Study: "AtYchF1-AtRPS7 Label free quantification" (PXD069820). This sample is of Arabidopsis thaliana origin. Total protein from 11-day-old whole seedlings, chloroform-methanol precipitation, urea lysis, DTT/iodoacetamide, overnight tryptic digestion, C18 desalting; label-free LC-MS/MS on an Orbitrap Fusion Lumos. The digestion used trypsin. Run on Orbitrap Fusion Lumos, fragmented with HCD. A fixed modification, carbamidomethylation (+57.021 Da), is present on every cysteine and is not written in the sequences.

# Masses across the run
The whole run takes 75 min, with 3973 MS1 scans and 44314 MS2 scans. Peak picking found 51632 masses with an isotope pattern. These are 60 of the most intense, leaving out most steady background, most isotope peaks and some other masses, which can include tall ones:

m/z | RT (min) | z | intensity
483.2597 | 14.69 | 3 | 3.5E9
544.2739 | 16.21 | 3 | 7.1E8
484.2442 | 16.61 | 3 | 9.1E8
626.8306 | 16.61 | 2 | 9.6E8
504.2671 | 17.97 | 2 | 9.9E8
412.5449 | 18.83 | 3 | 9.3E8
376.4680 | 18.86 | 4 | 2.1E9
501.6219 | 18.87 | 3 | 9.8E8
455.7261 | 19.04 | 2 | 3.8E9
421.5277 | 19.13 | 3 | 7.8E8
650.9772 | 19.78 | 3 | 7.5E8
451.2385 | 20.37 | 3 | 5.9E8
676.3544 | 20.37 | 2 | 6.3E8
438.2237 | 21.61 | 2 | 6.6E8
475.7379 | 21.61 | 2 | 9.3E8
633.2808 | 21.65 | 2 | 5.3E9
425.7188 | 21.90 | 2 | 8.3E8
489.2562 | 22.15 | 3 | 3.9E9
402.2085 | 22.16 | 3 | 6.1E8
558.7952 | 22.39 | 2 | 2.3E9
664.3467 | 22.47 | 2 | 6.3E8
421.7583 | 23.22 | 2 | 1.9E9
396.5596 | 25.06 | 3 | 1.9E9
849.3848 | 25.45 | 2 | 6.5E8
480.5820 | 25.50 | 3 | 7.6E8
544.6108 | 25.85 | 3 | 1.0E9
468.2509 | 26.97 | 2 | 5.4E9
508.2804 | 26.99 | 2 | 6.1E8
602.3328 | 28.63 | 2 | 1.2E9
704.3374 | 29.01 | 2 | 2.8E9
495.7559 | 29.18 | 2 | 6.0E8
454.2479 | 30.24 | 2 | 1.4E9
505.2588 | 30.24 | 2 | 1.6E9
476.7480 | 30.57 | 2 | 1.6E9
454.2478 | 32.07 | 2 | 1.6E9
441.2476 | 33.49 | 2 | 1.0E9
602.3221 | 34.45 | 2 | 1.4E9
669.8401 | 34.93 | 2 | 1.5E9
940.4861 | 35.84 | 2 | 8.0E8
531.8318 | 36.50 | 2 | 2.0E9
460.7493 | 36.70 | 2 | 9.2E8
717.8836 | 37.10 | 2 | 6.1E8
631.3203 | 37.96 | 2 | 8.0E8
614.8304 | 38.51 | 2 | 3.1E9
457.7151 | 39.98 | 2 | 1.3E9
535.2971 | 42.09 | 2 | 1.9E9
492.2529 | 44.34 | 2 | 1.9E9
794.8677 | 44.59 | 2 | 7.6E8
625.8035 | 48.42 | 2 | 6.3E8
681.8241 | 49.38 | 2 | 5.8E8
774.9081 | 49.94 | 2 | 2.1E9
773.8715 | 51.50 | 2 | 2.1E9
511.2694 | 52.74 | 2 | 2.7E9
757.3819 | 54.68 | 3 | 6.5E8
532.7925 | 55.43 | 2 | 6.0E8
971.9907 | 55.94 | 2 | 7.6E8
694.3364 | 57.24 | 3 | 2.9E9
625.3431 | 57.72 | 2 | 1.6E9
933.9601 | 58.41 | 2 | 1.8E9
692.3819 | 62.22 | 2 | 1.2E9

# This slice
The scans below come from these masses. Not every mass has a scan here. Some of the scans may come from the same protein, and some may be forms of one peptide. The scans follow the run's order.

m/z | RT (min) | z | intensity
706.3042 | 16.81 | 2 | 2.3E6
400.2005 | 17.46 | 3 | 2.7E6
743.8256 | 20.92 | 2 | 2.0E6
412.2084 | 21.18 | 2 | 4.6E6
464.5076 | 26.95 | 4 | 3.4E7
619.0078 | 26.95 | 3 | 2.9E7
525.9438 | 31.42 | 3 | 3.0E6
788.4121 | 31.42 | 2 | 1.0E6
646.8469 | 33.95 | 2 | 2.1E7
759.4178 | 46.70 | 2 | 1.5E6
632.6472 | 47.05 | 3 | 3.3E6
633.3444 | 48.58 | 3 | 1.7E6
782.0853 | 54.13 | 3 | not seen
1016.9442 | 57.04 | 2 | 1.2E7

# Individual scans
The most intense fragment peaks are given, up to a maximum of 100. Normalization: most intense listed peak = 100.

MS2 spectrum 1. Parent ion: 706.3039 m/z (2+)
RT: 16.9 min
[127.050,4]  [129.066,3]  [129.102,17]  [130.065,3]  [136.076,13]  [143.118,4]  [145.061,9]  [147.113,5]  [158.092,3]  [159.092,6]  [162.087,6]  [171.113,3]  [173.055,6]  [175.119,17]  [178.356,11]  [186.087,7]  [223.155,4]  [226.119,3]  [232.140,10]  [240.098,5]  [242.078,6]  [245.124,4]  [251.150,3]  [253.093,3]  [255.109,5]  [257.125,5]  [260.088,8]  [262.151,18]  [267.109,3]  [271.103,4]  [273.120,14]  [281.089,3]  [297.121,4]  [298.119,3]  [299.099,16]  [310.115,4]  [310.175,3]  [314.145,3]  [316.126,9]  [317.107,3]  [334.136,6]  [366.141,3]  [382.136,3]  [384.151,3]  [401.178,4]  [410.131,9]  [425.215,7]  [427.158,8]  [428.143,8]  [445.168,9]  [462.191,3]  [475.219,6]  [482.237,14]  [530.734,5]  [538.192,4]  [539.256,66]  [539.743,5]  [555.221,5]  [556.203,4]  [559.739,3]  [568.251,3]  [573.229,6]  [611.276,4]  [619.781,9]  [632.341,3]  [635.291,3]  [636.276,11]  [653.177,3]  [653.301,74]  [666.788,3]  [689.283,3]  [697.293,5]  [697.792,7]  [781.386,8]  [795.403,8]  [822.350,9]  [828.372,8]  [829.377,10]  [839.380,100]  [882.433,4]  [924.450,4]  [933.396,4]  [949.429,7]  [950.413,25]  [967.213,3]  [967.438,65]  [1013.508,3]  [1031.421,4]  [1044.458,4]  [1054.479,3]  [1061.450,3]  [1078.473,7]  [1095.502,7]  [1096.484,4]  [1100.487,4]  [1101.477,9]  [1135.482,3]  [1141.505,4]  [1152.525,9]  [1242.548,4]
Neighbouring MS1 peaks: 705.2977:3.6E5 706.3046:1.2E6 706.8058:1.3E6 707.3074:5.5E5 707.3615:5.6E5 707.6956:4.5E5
Ion assignments: y1 175.12, y2 262.15, y3 425.22, y4 482.24, y5 539.26, y6 653.30, y7 839.38, y8 967.44, y9 1095.50, y10 1152.53, b2 173.06, b3 260.09, b4 317.11, b5 445.17, b6 573.23, y1-NH3 158.09, y2-NH3 245.12, y6-H2O 635.29, y6-NH3 636.28, y7-NH3 822.35, y8-H2O 949.43, y8-NH3 950.41, y8-H2O^2+ 475.22, y9-NH3 1078.47, y9-NH3^2+ 539.74, y10-NH3 1135.48, y10-NH3^2+ 568.25, y11-H2O^2+ 611.28, b3-H2O 242.08, b4-H2O 299.10, b5-H2O 427.16, b5-NH3 428.14, b6-H2O 555.22, b6-NH3 556.20, a2 145.06, precursor-H2O^2+ 697.29, precursor-NH3^2+ 697.79, int(GQ) 186.09, int(SGQ-H2O) 255.11, int(QQ) 257.13, int(SGQ) 273.12, int(GQQ) 314.15, int(SGQQ) 401.18, immonium Y 136.08, immonium W 159.09
Candidate: GDSGQQWNGGYSR (confidence 0.99)
From: Polyadenylate-binding protein RBP47B (RBP47B, Q0WW84)
Probable second peptide in the scan: AVTSGDTPYTSASR [z=2] - b2 171.11, y7 781.39, y8 882.43, y10 1054.48, y11 1141.51

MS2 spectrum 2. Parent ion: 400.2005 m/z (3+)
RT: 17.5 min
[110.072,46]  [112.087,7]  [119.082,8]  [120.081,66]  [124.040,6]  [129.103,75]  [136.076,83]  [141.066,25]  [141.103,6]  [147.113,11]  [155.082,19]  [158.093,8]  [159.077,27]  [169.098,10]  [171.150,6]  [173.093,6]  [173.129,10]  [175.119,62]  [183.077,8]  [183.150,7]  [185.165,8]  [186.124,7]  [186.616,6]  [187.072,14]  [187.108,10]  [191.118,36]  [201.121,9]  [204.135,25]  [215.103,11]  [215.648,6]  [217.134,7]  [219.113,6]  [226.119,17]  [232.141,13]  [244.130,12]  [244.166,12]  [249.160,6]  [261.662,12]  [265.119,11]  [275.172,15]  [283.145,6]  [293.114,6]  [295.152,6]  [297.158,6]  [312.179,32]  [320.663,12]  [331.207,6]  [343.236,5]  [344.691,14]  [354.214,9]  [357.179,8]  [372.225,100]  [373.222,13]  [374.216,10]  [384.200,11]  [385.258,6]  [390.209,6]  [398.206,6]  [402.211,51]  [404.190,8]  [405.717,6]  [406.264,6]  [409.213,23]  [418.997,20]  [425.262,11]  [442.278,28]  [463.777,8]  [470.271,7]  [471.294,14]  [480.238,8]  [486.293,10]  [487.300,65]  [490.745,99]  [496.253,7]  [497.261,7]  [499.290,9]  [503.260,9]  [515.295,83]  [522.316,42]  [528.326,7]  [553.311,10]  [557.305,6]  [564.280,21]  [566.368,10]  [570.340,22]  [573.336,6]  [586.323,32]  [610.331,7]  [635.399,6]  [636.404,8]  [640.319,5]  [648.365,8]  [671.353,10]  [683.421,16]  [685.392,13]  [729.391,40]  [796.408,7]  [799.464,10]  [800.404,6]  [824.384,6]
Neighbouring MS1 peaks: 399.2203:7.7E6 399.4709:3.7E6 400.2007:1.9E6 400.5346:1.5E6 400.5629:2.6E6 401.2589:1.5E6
Ion assignments: y1 175.12, y3^2+ 215.65, y5^2+ 344.69, y6^2+ 409.21, y7^2+ 490.75, y8^2+ 564.28, b2 219.11, y1-NH3 158.09, y5-NH3 671.35, a2 191.12, immonium R-NH3 112.09, immonium F 120.08, immonium Y 136.08
Candidate: AFYEEEVRR (confidence 0.99)
From: V-type proton ATPase subunit d1 (VHA-d1, Q9LJI5) (or a close relative)
Probable second peptide in the scan: RTGSIVDVPAGK [z=3] - y1 147.11, y2 204.14, y3 275.17, y4 372.23, b4 402.21, y5 471.29, b5 515.30, y6 586.32, y7 685.39, b7 729.39

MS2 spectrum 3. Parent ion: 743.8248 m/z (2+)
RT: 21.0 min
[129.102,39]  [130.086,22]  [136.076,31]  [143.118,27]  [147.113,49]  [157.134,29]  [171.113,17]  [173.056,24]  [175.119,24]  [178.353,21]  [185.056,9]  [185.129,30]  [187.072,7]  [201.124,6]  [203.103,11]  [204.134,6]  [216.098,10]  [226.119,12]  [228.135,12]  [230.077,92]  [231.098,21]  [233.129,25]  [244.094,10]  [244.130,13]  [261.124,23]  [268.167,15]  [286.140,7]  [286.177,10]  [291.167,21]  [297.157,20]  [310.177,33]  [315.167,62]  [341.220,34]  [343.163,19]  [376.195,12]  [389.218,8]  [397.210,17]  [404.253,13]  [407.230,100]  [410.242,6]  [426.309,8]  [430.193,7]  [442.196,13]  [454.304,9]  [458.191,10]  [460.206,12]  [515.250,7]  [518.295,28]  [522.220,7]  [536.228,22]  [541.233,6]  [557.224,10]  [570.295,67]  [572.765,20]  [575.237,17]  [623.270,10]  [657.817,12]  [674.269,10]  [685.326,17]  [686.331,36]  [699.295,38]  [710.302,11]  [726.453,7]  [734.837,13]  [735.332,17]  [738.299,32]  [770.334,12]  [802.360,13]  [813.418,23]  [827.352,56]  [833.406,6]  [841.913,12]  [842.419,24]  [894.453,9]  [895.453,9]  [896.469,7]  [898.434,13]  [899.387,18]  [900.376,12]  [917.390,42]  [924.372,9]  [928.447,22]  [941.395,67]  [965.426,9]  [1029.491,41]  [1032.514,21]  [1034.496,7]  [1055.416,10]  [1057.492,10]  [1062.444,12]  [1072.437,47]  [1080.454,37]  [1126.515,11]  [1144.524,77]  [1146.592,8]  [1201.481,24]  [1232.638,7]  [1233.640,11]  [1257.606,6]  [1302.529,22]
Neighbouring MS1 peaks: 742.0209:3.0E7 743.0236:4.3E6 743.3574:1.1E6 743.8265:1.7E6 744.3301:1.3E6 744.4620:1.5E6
Ion assignments: y1 175.12, y3 376.20, y4 536.23, y5 699.30, y6 770.33, y7 827.35, y8 941.40, y9 1072.44, y10 1201.48, y11 1302.53, b2 185.13, b3 286.18, y8-NH3 924.37, y9-NH3 1055.42, b3-H2O 268.17, b4-H2O 397.21, a2 157.13, immonium Y 136.08
Candidate: ALTEMNGAYCSNR (confidence 0.99)
From: Polyadenylate-binding protein RBP47B (RBP47B, Q0WW84)

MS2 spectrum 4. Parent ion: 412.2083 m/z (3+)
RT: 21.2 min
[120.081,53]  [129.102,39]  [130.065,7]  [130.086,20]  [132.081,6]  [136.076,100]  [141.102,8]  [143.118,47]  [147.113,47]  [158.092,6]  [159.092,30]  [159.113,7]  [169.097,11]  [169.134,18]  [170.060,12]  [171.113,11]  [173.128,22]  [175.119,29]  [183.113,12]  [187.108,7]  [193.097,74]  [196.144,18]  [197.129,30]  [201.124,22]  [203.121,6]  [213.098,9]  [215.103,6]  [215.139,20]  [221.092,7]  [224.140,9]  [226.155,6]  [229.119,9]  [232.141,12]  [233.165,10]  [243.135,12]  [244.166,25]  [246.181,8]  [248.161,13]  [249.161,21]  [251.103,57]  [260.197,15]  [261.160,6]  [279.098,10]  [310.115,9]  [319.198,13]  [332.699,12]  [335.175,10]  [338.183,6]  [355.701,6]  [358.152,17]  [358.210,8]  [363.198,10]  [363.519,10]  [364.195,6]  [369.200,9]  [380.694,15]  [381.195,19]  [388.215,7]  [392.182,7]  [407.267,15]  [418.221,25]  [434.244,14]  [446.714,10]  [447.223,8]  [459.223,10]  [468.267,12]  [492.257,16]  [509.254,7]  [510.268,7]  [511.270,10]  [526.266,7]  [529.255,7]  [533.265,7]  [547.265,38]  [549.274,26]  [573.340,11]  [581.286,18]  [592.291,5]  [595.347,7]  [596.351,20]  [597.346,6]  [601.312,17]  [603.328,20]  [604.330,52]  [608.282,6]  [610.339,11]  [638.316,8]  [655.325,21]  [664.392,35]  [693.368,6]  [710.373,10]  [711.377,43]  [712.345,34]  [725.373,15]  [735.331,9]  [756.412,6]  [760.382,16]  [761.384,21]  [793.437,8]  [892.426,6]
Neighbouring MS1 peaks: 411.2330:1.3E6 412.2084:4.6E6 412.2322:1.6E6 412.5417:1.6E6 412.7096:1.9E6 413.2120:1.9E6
Ion assignments: -
Candidate: no confident match

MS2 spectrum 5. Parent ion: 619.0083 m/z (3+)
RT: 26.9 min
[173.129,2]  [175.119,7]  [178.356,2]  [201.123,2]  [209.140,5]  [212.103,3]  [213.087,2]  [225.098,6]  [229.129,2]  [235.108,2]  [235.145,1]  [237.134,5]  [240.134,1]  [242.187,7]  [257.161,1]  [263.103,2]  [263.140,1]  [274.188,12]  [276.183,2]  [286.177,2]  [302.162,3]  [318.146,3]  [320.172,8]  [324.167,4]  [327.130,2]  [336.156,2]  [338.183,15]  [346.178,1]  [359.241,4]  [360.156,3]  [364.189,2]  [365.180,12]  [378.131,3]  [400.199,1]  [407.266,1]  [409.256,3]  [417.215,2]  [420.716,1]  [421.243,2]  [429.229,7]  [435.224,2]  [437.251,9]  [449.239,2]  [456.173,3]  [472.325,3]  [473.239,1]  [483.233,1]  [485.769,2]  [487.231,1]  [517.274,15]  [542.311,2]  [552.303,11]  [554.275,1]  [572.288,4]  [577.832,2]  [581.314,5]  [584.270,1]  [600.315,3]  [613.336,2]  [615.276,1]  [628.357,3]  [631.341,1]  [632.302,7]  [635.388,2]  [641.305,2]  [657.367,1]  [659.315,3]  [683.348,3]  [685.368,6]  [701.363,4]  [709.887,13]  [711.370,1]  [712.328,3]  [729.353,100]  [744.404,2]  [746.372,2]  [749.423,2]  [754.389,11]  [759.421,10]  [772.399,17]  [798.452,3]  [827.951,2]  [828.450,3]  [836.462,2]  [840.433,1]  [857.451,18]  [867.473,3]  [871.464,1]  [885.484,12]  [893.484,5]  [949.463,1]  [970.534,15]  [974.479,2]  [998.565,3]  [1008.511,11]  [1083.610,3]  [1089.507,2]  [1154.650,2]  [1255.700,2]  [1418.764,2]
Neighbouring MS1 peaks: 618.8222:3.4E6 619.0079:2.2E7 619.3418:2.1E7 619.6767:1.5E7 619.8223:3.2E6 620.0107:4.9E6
Ion assignments: y1 175.12, y2 274.19, y4 517.27, y5 632.30, y6 729.35, y6^2+ 365.18, y7 857.45, y7^2+ 429.23, y8 970.53, y8^2+ 485.77, y9 1083.61, y9^2+ 542.31, y10 1154.65, y10^2+ 577.83, y11 1255.70, y11^2+ 628.36, y12 1418.76, y12^2+ 709.89, y13^2+ 759.42, y14^2+ 827.95, y14^3+ 552.30, y15^2+ 871.46, y15^3+ 581.31, b2 201.12, b3 338.18, b4 437.25, b5 600.32, b6 701.36, b7 772.40, b8 885.48, b9 998.57, y2-NH3 257.16, y5-NH3 615.28, y6-NH3 712.33, y7-NH3^2+ 420.72, b3-H2O 320.17, b6-H2O 683.35, b7-H2O 754.39, b8-H2O 867.47, a2 173.13, a4 409.26, a7 744.40, precursor-NH3^3+ 613.34, int(HV-CO) 209.14, int(PD) 213.09, int(SH) 225.10, int(VY-CO) 235.15, int(HV) 237.13, int(LK) 242.19, int(VY) 263.14, int(TAI) 286.18, int(YTA-H2O) 318.15, int(SHV) 324.17, int(PDN) 327.13, int(YTA) 336.16, int(VYT-H2O) 346.18, int(VYT) 364.19, int(HVY) 400.20, int(VYTA) 435.22, int(YTAI) 449.24, int(PDNE) 456.17, int(SHVY) 487.23, y14^2+ M+1 828.45
Candidate: LSHVYTAILKPDNEVR (confidence 0.99)
From: Calnexin homolog 1 (CNX1, P29402)

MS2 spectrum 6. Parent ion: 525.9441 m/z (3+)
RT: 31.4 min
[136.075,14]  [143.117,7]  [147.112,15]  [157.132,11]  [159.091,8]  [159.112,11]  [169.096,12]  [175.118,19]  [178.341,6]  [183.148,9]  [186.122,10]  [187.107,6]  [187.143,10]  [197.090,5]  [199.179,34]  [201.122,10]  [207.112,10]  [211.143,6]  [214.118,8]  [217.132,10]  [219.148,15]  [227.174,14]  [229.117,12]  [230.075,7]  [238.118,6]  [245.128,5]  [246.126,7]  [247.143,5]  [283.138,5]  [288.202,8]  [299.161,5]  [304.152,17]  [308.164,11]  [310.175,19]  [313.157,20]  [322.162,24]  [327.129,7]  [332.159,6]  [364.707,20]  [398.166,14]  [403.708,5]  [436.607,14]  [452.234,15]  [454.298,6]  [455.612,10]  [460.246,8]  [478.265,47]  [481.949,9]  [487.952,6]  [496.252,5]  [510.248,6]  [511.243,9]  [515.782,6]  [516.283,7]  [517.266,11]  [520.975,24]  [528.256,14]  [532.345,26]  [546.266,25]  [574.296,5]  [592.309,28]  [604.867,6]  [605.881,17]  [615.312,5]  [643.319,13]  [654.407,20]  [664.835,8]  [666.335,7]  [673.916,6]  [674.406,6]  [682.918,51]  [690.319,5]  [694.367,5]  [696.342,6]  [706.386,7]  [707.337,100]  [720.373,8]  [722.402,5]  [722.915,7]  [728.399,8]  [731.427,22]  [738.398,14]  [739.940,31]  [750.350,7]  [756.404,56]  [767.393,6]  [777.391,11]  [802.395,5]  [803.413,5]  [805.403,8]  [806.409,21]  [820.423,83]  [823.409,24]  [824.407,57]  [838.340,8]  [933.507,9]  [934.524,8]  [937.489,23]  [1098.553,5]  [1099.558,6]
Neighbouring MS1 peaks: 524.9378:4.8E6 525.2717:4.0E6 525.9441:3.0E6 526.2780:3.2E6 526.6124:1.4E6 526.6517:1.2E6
Ion assignments: y1 147.11, y2 310.18, y4 478.27, y5 592.31, y6 707.34, y7 820.42, y8 933.51, y9^2+ 515.78, b2 186.12, b5 546.27, b6 643.32, b6^2+ 322.16, b7 756.40, b10 1098.55, y6-NH3 690.32, b2-NH3 169.10, b5-H2O 528.26, b6-H2O^2+ 313.16, b7-H2O 738.40, int(NPA) 283.14, int(DNP) 327.13, int(PAY) 332.16, int(DNPA) 398.17, immonium Y 136.08, immonium W 159.09, y9^2+ M+1 516.28, b10 M+1 1099.56
Candidate: GKWSSPLIDNPAYK (confidence 0.99)
From: Calnexin homolog 1 (CNX1, P29402) (or a close relative)

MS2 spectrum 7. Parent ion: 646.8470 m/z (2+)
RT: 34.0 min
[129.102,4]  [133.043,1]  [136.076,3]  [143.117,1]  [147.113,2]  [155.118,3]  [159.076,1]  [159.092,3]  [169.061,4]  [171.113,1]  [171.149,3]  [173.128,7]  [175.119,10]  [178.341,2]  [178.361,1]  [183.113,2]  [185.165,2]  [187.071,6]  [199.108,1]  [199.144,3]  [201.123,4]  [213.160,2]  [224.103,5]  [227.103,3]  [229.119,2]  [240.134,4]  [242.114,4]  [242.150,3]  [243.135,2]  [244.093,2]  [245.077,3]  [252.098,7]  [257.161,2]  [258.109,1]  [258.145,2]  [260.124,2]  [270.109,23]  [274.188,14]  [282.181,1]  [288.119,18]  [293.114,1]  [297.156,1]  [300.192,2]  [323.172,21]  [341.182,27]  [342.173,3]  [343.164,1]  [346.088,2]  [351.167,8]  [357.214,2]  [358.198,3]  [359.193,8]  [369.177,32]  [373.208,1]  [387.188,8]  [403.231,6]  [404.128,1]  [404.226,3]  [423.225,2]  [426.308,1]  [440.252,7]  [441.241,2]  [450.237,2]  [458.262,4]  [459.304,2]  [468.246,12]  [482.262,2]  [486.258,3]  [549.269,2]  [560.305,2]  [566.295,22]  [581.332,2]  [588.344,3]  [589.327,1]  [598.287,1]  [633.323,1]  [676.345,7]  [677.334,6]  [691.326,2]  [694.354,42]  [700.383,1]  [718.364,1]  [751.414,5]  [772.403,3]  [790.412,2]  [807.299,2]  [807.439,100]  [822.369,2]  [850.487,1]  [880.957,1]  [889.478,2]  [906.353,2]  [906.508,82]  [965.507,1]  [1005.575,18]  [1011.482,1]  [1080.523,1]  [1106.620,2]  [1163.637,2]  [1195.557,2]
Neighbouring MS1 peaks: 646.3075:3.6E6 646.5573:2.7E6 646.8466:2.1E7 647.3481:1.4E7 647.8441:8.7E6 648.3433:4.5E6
Ion assignments: y1 175.12, y2 274.19, y3 403.23, y4 566.30, y5 694.35, y6 807.44, y6^2+ 404.23, y7 906.51, y8 1005.58, y9 1106.62, y10 1163.64, b2 187.07, b3 288.12, b4 387.19, b5 486.26, y2-NH3 257.16, y4-NH3 549.27, y5-H2O 676.35, y6-NH3 790.41, y7-NH3 889.48, b2-H2O 169.06, b3-H2O 270.11, b4-H2O 369.18, b5-H2O 468.25, b6-H2O 581.33, a2 159.08, a3 260.12, a4 359.19, a5 458.26, int(VV-CO) 171.15, int(TV-CO) 173.13, int(TV-H2O) 183.11, int(VL-CO) 185.17, int(VV) 199.14, int(TV) 201.12, int(VL) 213.16, int(EV) 229.12, int(GTV-H2O) 240.13, int(LQ) 242.15, int(GTV) 258.15, int(TVV-H2O) 282.18, int(YE) 293.11, int(TVV) 300.19, int(GTVV) 357.21, immonium Y 136.08
Candidate: EGTVVLQYEVR (confidence 0.99)
From: Calnexin homolog 1 (CNX1, P29402)
Probable second peptide in the scan: KLALCGGEGGQEWDDDVYEGVRK [z=4] - y1 147.11, b4 426.31, y4 459.30, y5 588.34, b7 700.38, y6 751.41, y8 965.51, y10 1195.56

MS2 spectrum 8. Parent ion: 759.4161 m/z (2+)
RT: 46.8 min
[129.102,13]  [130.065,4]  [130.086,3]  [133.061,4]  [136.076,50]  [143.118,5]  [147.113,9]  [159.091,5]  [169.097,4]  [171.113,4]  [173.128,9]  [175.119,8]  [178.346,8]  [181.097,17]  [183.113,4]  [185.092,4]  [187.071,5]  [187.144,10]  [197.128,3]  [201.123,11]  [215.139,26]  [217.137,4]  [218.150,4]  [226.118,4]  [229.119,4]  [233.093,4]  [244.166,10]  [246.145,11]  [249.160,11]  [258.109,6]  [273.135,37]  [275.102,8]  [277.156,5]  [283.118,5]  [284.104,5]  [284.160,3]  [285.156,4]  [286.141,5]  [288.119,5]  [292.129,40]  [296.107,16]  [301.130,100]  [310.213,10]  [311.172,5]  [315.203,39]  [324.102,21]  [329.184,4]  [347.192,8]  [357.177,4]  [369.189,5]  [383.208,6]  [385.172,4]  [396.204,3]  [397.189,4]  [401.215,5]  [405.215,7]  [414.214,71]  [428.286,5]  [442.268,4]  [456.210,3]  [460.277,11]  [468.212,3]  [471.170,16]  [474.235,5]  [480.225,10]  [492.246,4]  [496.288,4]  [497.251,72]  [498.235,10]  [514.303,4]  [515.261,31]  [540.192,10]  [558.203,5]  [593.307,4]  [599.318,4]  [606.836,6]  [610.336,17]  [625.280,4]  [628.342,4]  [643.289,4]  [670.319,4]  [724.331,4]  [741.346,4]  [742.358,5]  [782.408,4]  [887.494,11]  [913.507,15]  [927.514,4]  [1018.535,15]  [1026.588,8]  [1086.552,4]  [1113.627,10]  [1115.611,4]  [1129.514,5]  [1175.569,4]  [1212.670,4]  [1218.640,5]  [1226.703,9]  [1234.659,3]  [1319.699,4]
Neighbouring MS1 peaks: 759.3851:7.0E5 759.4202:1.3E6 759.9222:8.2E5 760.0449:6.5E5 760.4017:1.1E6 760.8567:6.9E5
Ion assignments: y1 147.11, y2 218.15, y3 315.20, y4 428.29, y10 913.51, y11 1026.59, y12 1113.63, y13 1226.70, b2 292.13, b3 405.22, b4 492.25, y1-H2O 129.10, y1-NH3 130.09, y2-NH3 201.12, b2-NH3 275.10, b4-H2O 474.24, int(NGL) 285.16, int(QLS-H2O) 311.17, int(QLS) 329.18, int(QLSL) 442.27, immonium Y 136.08
Candidate: YQLSLGSGNGLIPAK (confidence 0.90)
From: Glucan endo-1,3-beta-glucosidase 5 (At4g31140, Q9M088)

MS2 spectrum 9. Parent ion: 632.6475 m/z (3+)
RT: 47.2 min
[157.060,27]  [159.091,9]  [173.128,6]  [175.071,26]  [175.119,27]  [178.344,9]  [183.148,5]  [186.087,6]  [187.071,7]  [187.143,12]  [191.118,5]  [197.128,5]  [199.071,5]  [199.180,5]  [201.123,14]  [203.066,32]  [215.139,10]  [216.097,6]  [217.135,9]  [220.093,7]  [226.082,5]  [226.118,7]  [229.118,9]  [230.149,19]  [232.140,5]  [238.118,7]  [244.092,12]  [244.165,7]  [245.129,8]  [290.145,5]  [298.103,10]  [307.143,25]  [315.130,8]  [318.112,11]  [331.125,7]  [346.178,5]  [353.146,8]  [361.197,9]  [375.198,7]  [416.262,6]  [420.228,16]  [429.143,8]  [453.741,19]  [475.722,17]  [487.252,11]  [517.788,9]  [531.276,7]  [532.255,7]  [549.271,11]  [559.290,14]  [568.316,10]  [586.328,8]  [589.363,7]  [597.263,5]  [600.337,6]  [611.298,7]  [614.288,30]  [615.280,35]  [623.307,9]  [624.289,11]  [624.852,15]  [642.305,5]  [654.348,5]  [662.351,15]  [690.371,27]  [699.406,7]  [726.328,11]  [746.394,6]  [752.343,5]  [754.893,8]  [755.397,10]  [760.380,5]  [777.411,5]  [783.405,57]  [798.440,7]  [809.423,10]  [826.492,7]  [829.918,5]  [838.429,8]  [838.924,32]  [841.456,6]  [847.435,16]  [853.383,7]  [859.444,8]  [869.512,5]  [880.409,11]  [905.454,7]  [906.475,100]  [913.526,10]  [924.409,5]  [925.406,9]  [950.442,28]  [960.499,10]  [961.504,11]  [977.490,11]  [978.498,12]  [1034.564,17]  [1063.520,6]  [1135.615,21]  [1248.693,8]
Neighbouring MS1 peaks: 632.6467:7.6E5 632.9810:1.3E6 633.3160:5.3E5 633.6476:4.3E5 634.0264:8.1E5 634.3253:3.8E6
Ion assignments: y2 307.14, y3 420.23, y4 549.27, y5 662.35, y6 809.42, y7 906.48, y7^2+ 453.74, y8 1034.56, y8^2+ 517.79, y9 1135.62, y9^2+ 568.32, y10 1248.69, y10^2+ 624.85, y11^2+ 690.37, y12^2+ 754.89, y13^2+ 783.41, y14^2+ 847.44, b2 203.07, b3 331.13, y12-NH3^2+ 746.39, y14-H2O^2+ 838.43, y14-NH3^2+ 838.92, a2 175.07, int(QG) 186.09, int(GE) 187.07, int(LT-CO) 187.14, int(LT-H2O) 197.13, int(LT) 215.14, int(DQ-CO) 216.10, int(ML-CO) 217.14, int(TK) 230.15, int(DQ) 244.09, int(ML) 245.13, int(QGE) 315.13, int(GEM) 318.11, int(MLT) 346.18, int(PFLE) 487.25, int(PFLEL) 600.34, y12^2+ M+1 755.40
Candidate: SDQGEMLTKPFLELCK (confidence 0.99)
From: Glycolipid transfer protein 1 (GLTP1, O22797)

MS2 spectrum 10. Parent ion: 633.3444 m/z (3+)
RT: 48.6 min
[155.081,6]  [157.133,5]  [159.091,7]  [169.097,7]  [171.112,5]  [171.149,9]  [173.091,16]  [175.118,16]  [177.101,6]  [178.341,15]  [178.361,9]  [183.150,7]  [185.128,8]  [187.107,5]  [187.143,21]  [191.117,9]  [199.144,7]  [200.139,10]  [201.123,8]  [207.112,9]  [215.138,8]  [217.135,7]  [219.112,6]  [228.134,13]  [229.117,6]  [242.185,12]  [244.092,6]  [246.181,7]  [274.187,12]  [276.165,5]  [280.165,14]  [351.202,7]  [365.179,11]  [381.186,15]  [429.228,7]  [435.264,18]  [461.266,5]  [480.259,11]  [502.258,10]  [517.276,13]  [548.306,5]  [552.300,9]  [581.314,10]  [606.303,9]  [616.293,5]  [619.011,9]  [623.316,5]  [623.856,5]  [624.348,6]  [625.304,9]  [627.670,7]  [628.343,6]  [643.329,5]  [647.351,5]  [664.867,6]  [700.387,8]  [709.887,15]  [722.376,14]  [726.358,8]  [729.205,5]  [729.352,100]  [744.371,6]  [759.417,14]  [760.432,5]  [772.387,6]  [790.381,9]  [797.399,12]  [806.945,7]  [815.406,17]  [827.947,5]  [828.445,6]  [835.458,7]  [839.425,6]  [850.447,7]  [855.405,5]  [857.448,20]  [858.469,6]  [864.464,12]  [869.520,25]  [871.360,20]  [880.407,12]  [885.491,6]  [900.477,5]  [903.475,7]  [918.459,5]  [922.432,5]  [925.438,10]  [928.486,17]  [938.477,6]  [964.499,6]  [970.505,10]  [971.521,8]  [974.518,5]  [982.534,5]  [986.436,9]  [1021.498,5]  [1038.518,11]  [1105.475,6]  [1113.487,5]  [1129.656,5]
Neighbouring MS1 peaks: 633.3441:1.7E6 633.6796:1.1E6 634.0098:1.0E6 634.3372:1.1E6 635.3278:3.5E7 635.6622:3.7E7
Against scan 5, the neutral mass is about 43.01 Da heavier. Shared peaks include scan 5's y7, y7^2+, y11^2+, y12^2+, y13^2+, y14^2+, y14^3+ and y15^3+. Moved by the same mass: scan 5's b3 to 381.19, b4 to 480.26, b5 to 643.33, b6 to 744.37, b7 to 815.41.
Ion assignments: y1 175.12, y2 274.19, y4 517.28, y6 729.35, y6^2+ 365.18, y7 857.45, y7^2+ 429.23, y11^2+ 628.34, y12^2+ 709.89, y13^2+ 759.42, y14^2+ 827.95, y14^3+ 552.30, y15^3+ 581.31, b3 381.19, b4 480.26, b5 643.33, b6 744.37, b7 815.41, b8 928.49, y7-H2O 839.43, b5-H2O 625.30, b6-H2O 726.36, b7-H2O 797.40, precursor-NH3^3+ 627.67, y14^2+ M+1 828.45
Candidate: [+43.0058]-LSHVYTAILKPDNEVR (confidence 0.75)
From: Calnexin homolog 1 (CNX1, P29402), if the peptide is right

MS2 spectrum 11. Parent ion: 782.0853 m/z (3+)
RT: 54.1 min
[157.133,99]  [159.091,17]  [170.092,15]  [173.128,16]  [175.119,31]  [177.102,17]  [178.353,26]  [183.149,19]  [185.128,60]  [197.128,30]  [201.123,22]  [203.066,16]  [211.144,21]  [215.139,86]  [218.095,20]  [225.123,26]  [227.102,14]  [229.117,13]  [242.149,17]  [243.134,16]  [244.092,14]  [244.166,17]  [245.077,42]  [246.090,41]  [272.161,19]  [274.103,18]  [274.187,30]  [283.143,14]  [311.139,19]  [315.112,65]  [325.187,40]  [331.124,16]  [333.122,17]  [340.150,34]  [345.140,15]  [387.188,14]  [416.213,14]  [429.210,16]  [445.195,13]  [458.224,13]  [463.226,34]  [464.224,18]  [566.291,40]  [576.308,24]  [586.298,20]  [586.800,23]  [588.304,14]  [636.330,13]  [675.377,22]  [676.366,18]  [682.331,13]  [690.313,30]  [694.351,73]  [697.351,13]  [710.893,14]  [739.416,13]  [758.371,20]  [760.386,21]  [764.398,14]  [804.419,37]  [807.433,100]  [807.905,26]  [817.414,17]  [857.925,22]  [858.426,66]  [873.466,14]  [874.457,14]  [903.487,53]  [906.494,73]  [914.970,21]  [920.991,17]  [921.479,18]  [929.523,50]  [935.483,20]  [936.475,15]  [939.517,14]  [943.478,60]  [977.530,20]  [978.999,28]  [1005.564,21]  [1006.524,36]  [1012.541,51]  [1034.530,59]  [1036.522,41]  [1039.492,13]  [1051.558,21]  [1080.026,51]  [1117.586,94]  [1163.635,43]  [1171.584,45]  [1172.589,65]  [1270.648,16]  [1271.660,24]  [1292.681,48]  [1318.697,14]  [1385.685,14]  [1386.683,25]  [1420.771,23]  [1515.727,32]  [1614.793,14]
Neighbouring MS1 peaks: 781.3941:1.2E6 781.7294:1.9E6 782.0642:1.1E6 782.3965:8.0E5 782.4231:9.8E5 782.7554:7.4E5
Compared with scan 7, this peptide measures about 1051.55 Da heavier. Recurring here: scan 7's y1, y2, y4, y5, y6, y7, y8 and y10.
Ion assignments: y1 175.12, y2 274.19, y4 566.29, y5 694.35, y6 807.43, y7 906.49, y8 1005.56, y10 1163.64, y11 1292.68, y12 1420.77, y12^2+ 710.89, y16^2+ 929.52, y18^2+ 1051.56, b2 243.13, b2-H2O 225.12, b3-H2O 340.15, a2 215.14, int(PLN) 325.19, int(KEGT) 416.21
Candidate: ELDEPLNLKEGTVVLQYEVR (confidence 0.99)
From: Calnexin homolog 1 (CNX1, P29402)
Probable second peptide in the scan: ALSDAGLTVEDVHMVEVIGSGSR [z=3] - b2 185.13, b3 272.16, b4 387.19, b5 458.22, y5 463.23, y6 576.31, y7 675.38, y8 804.42, y9 903.49, y10 1034.53, b12 1171.58, y12 1270.65, y13 1385.69

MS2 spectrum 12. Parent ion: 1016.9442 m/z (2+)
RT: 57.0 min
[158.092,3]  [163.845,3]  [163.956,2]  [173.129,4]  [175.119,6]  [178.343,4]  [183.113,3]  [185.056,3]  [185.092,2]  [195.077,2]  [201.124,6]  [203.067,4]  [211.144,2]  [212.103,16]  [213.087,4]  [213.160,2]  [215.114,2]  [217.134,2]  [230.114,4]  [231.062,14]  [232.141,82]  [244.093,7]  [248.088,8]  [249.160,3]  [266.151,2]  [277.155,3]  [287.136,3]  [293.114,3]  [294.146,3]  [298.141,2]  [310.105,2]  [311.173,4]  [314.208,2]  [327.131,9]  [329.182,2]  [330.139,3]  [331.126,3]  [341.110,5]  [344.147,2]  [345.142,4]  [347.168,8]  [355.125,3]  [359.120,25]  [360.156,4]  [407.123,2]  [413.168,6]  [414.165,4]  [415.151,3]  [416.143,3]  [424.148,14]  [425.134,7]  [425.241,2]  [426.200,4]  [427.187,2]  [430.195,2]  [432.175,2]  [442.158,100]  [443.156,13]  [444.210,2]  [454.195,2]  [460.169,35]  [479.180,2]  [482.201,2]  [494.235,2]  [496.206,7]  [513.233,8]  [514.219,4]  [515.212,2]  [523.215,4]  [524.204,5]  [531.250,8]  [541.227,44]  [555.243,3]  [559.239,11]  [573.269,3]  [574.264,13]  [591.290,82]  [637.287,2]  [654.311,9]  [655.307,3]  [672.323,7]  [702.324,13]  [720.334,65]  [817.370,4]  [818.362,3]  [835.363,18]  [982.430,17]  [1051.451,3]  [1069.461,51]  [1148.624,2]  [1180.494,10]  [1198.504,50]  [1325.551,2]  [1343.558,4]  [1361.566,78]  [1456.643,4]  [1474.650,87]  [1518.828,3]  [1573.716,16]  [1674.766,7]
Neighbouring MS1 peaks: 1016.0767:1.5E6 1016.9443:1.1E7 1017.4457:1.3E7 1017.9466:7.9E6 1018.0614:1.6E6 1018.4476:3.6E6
Ion assignments: y1 175.12, y2 232.14, y3 347.17, y4 494.24, y5 591.29, y6 720.33, y7 835.36, y8 982.43, y9 1069.46, y11 1361.57, y12 1474.65, y13 1573.72, y14 1674.77, b2 231.06, b3 359.12, b4 460.17, b5 559.24, b6 672.32, b9 1051.45, y1-NH3 158.09, y2-NH3 215.11, y3-NH3 330.14, y5-NH3 574.26, y6-H2O 702.32, y11-H2O 1343.56, y12-H2O 1456.64, b3-H2O 341.11, b4-H2O 442.16, b5-H2O 541.23, b6-H2O 654.31, b7-H2O 817.37, b7-NH3 818.36, a2 203.07, a3 331.13, a4 432.18, int(TV-CO) 173.13, int(TV-H2O) 183.11, int(TV) 201.12, int(QT-H2O) 212.10, int(VL) 213.16, int(QT) 230.11, int(DQ) 244.09, int(LY-CO) 249.16, int(LY) 277.16, int(YE) 293.11, int(QTV-H2O) 311.17, int(TVL) 314.21, int(DQT-H2O) 327.13, int(QTV) 329.18, int(DQT) 345.14, int(PFD) 360.16, int(DQTV) 444.21, int(ESFD) 479.18
Candidate: DDQTVLYESFDEPFDGR (confidence 0.99)
From: Calnexin homolog 1 (CNX1, P29402)

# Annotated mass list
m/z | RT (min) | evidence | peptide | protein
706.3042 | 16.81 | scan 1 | GDSGQQWNGGYSR | RBP47B
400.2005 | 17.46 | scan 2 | AFYEEEVRR | VHA-d1 (or a close relative)
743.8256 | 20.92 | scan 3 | ALTEMNGAYCSNR | RBP47B
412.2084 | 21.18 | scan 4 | no label | -
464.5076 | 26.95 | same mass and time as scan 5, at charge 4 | LSHVYTAILKPDNEVR | CNX1
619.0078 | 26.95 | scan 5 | LSHVYTAILKPDNEVR | CNX1
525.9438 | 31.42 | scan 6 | GKWSSPLIDNPAYK | CNX1 (or a close relative)
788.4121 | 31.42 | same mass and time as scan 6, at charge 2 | GKWSSPLIDNPAYK | CNX1 (or a close relative)
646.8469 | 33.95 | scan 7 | EGTVVLQYEVR | CNX1
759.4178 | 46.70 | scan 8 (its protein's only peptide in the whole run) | YQLSLGSGNGLIPAK | At4g31140 (rests on one peptide)
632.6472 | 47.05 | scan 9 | SDQGEMLTKPFLELCK | GLTP1
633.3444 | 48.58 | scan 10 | [+43.0058]-LSHVYTAILKPDNEVR (uncertain) | CNX1, if the peptide is right
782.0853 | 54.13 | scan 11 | ELDEPLNLKEGTVVLQYEVR | CNX1
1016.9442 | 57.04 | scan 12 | DDQTVLYESFDEPFDGR | CNX1

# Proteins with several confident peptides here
- Scans 1 and 3: 2 peptides of Polyadenylate-binding protein RBP47B (RBP47B, Q0WW84). These scans cover residues 260-272 and 400-412 of its 435 residues.
- Scans 5, 6, 7, 11 and 12: 5 peptides of Calnexin homolog 1 (CNX1, P29402). These scans cover residues 26-42, 82-101, 179-194 and 328-341 of its 530 residues. 1 of the peptides could also come from a close relative. Scan 10 may belong here too.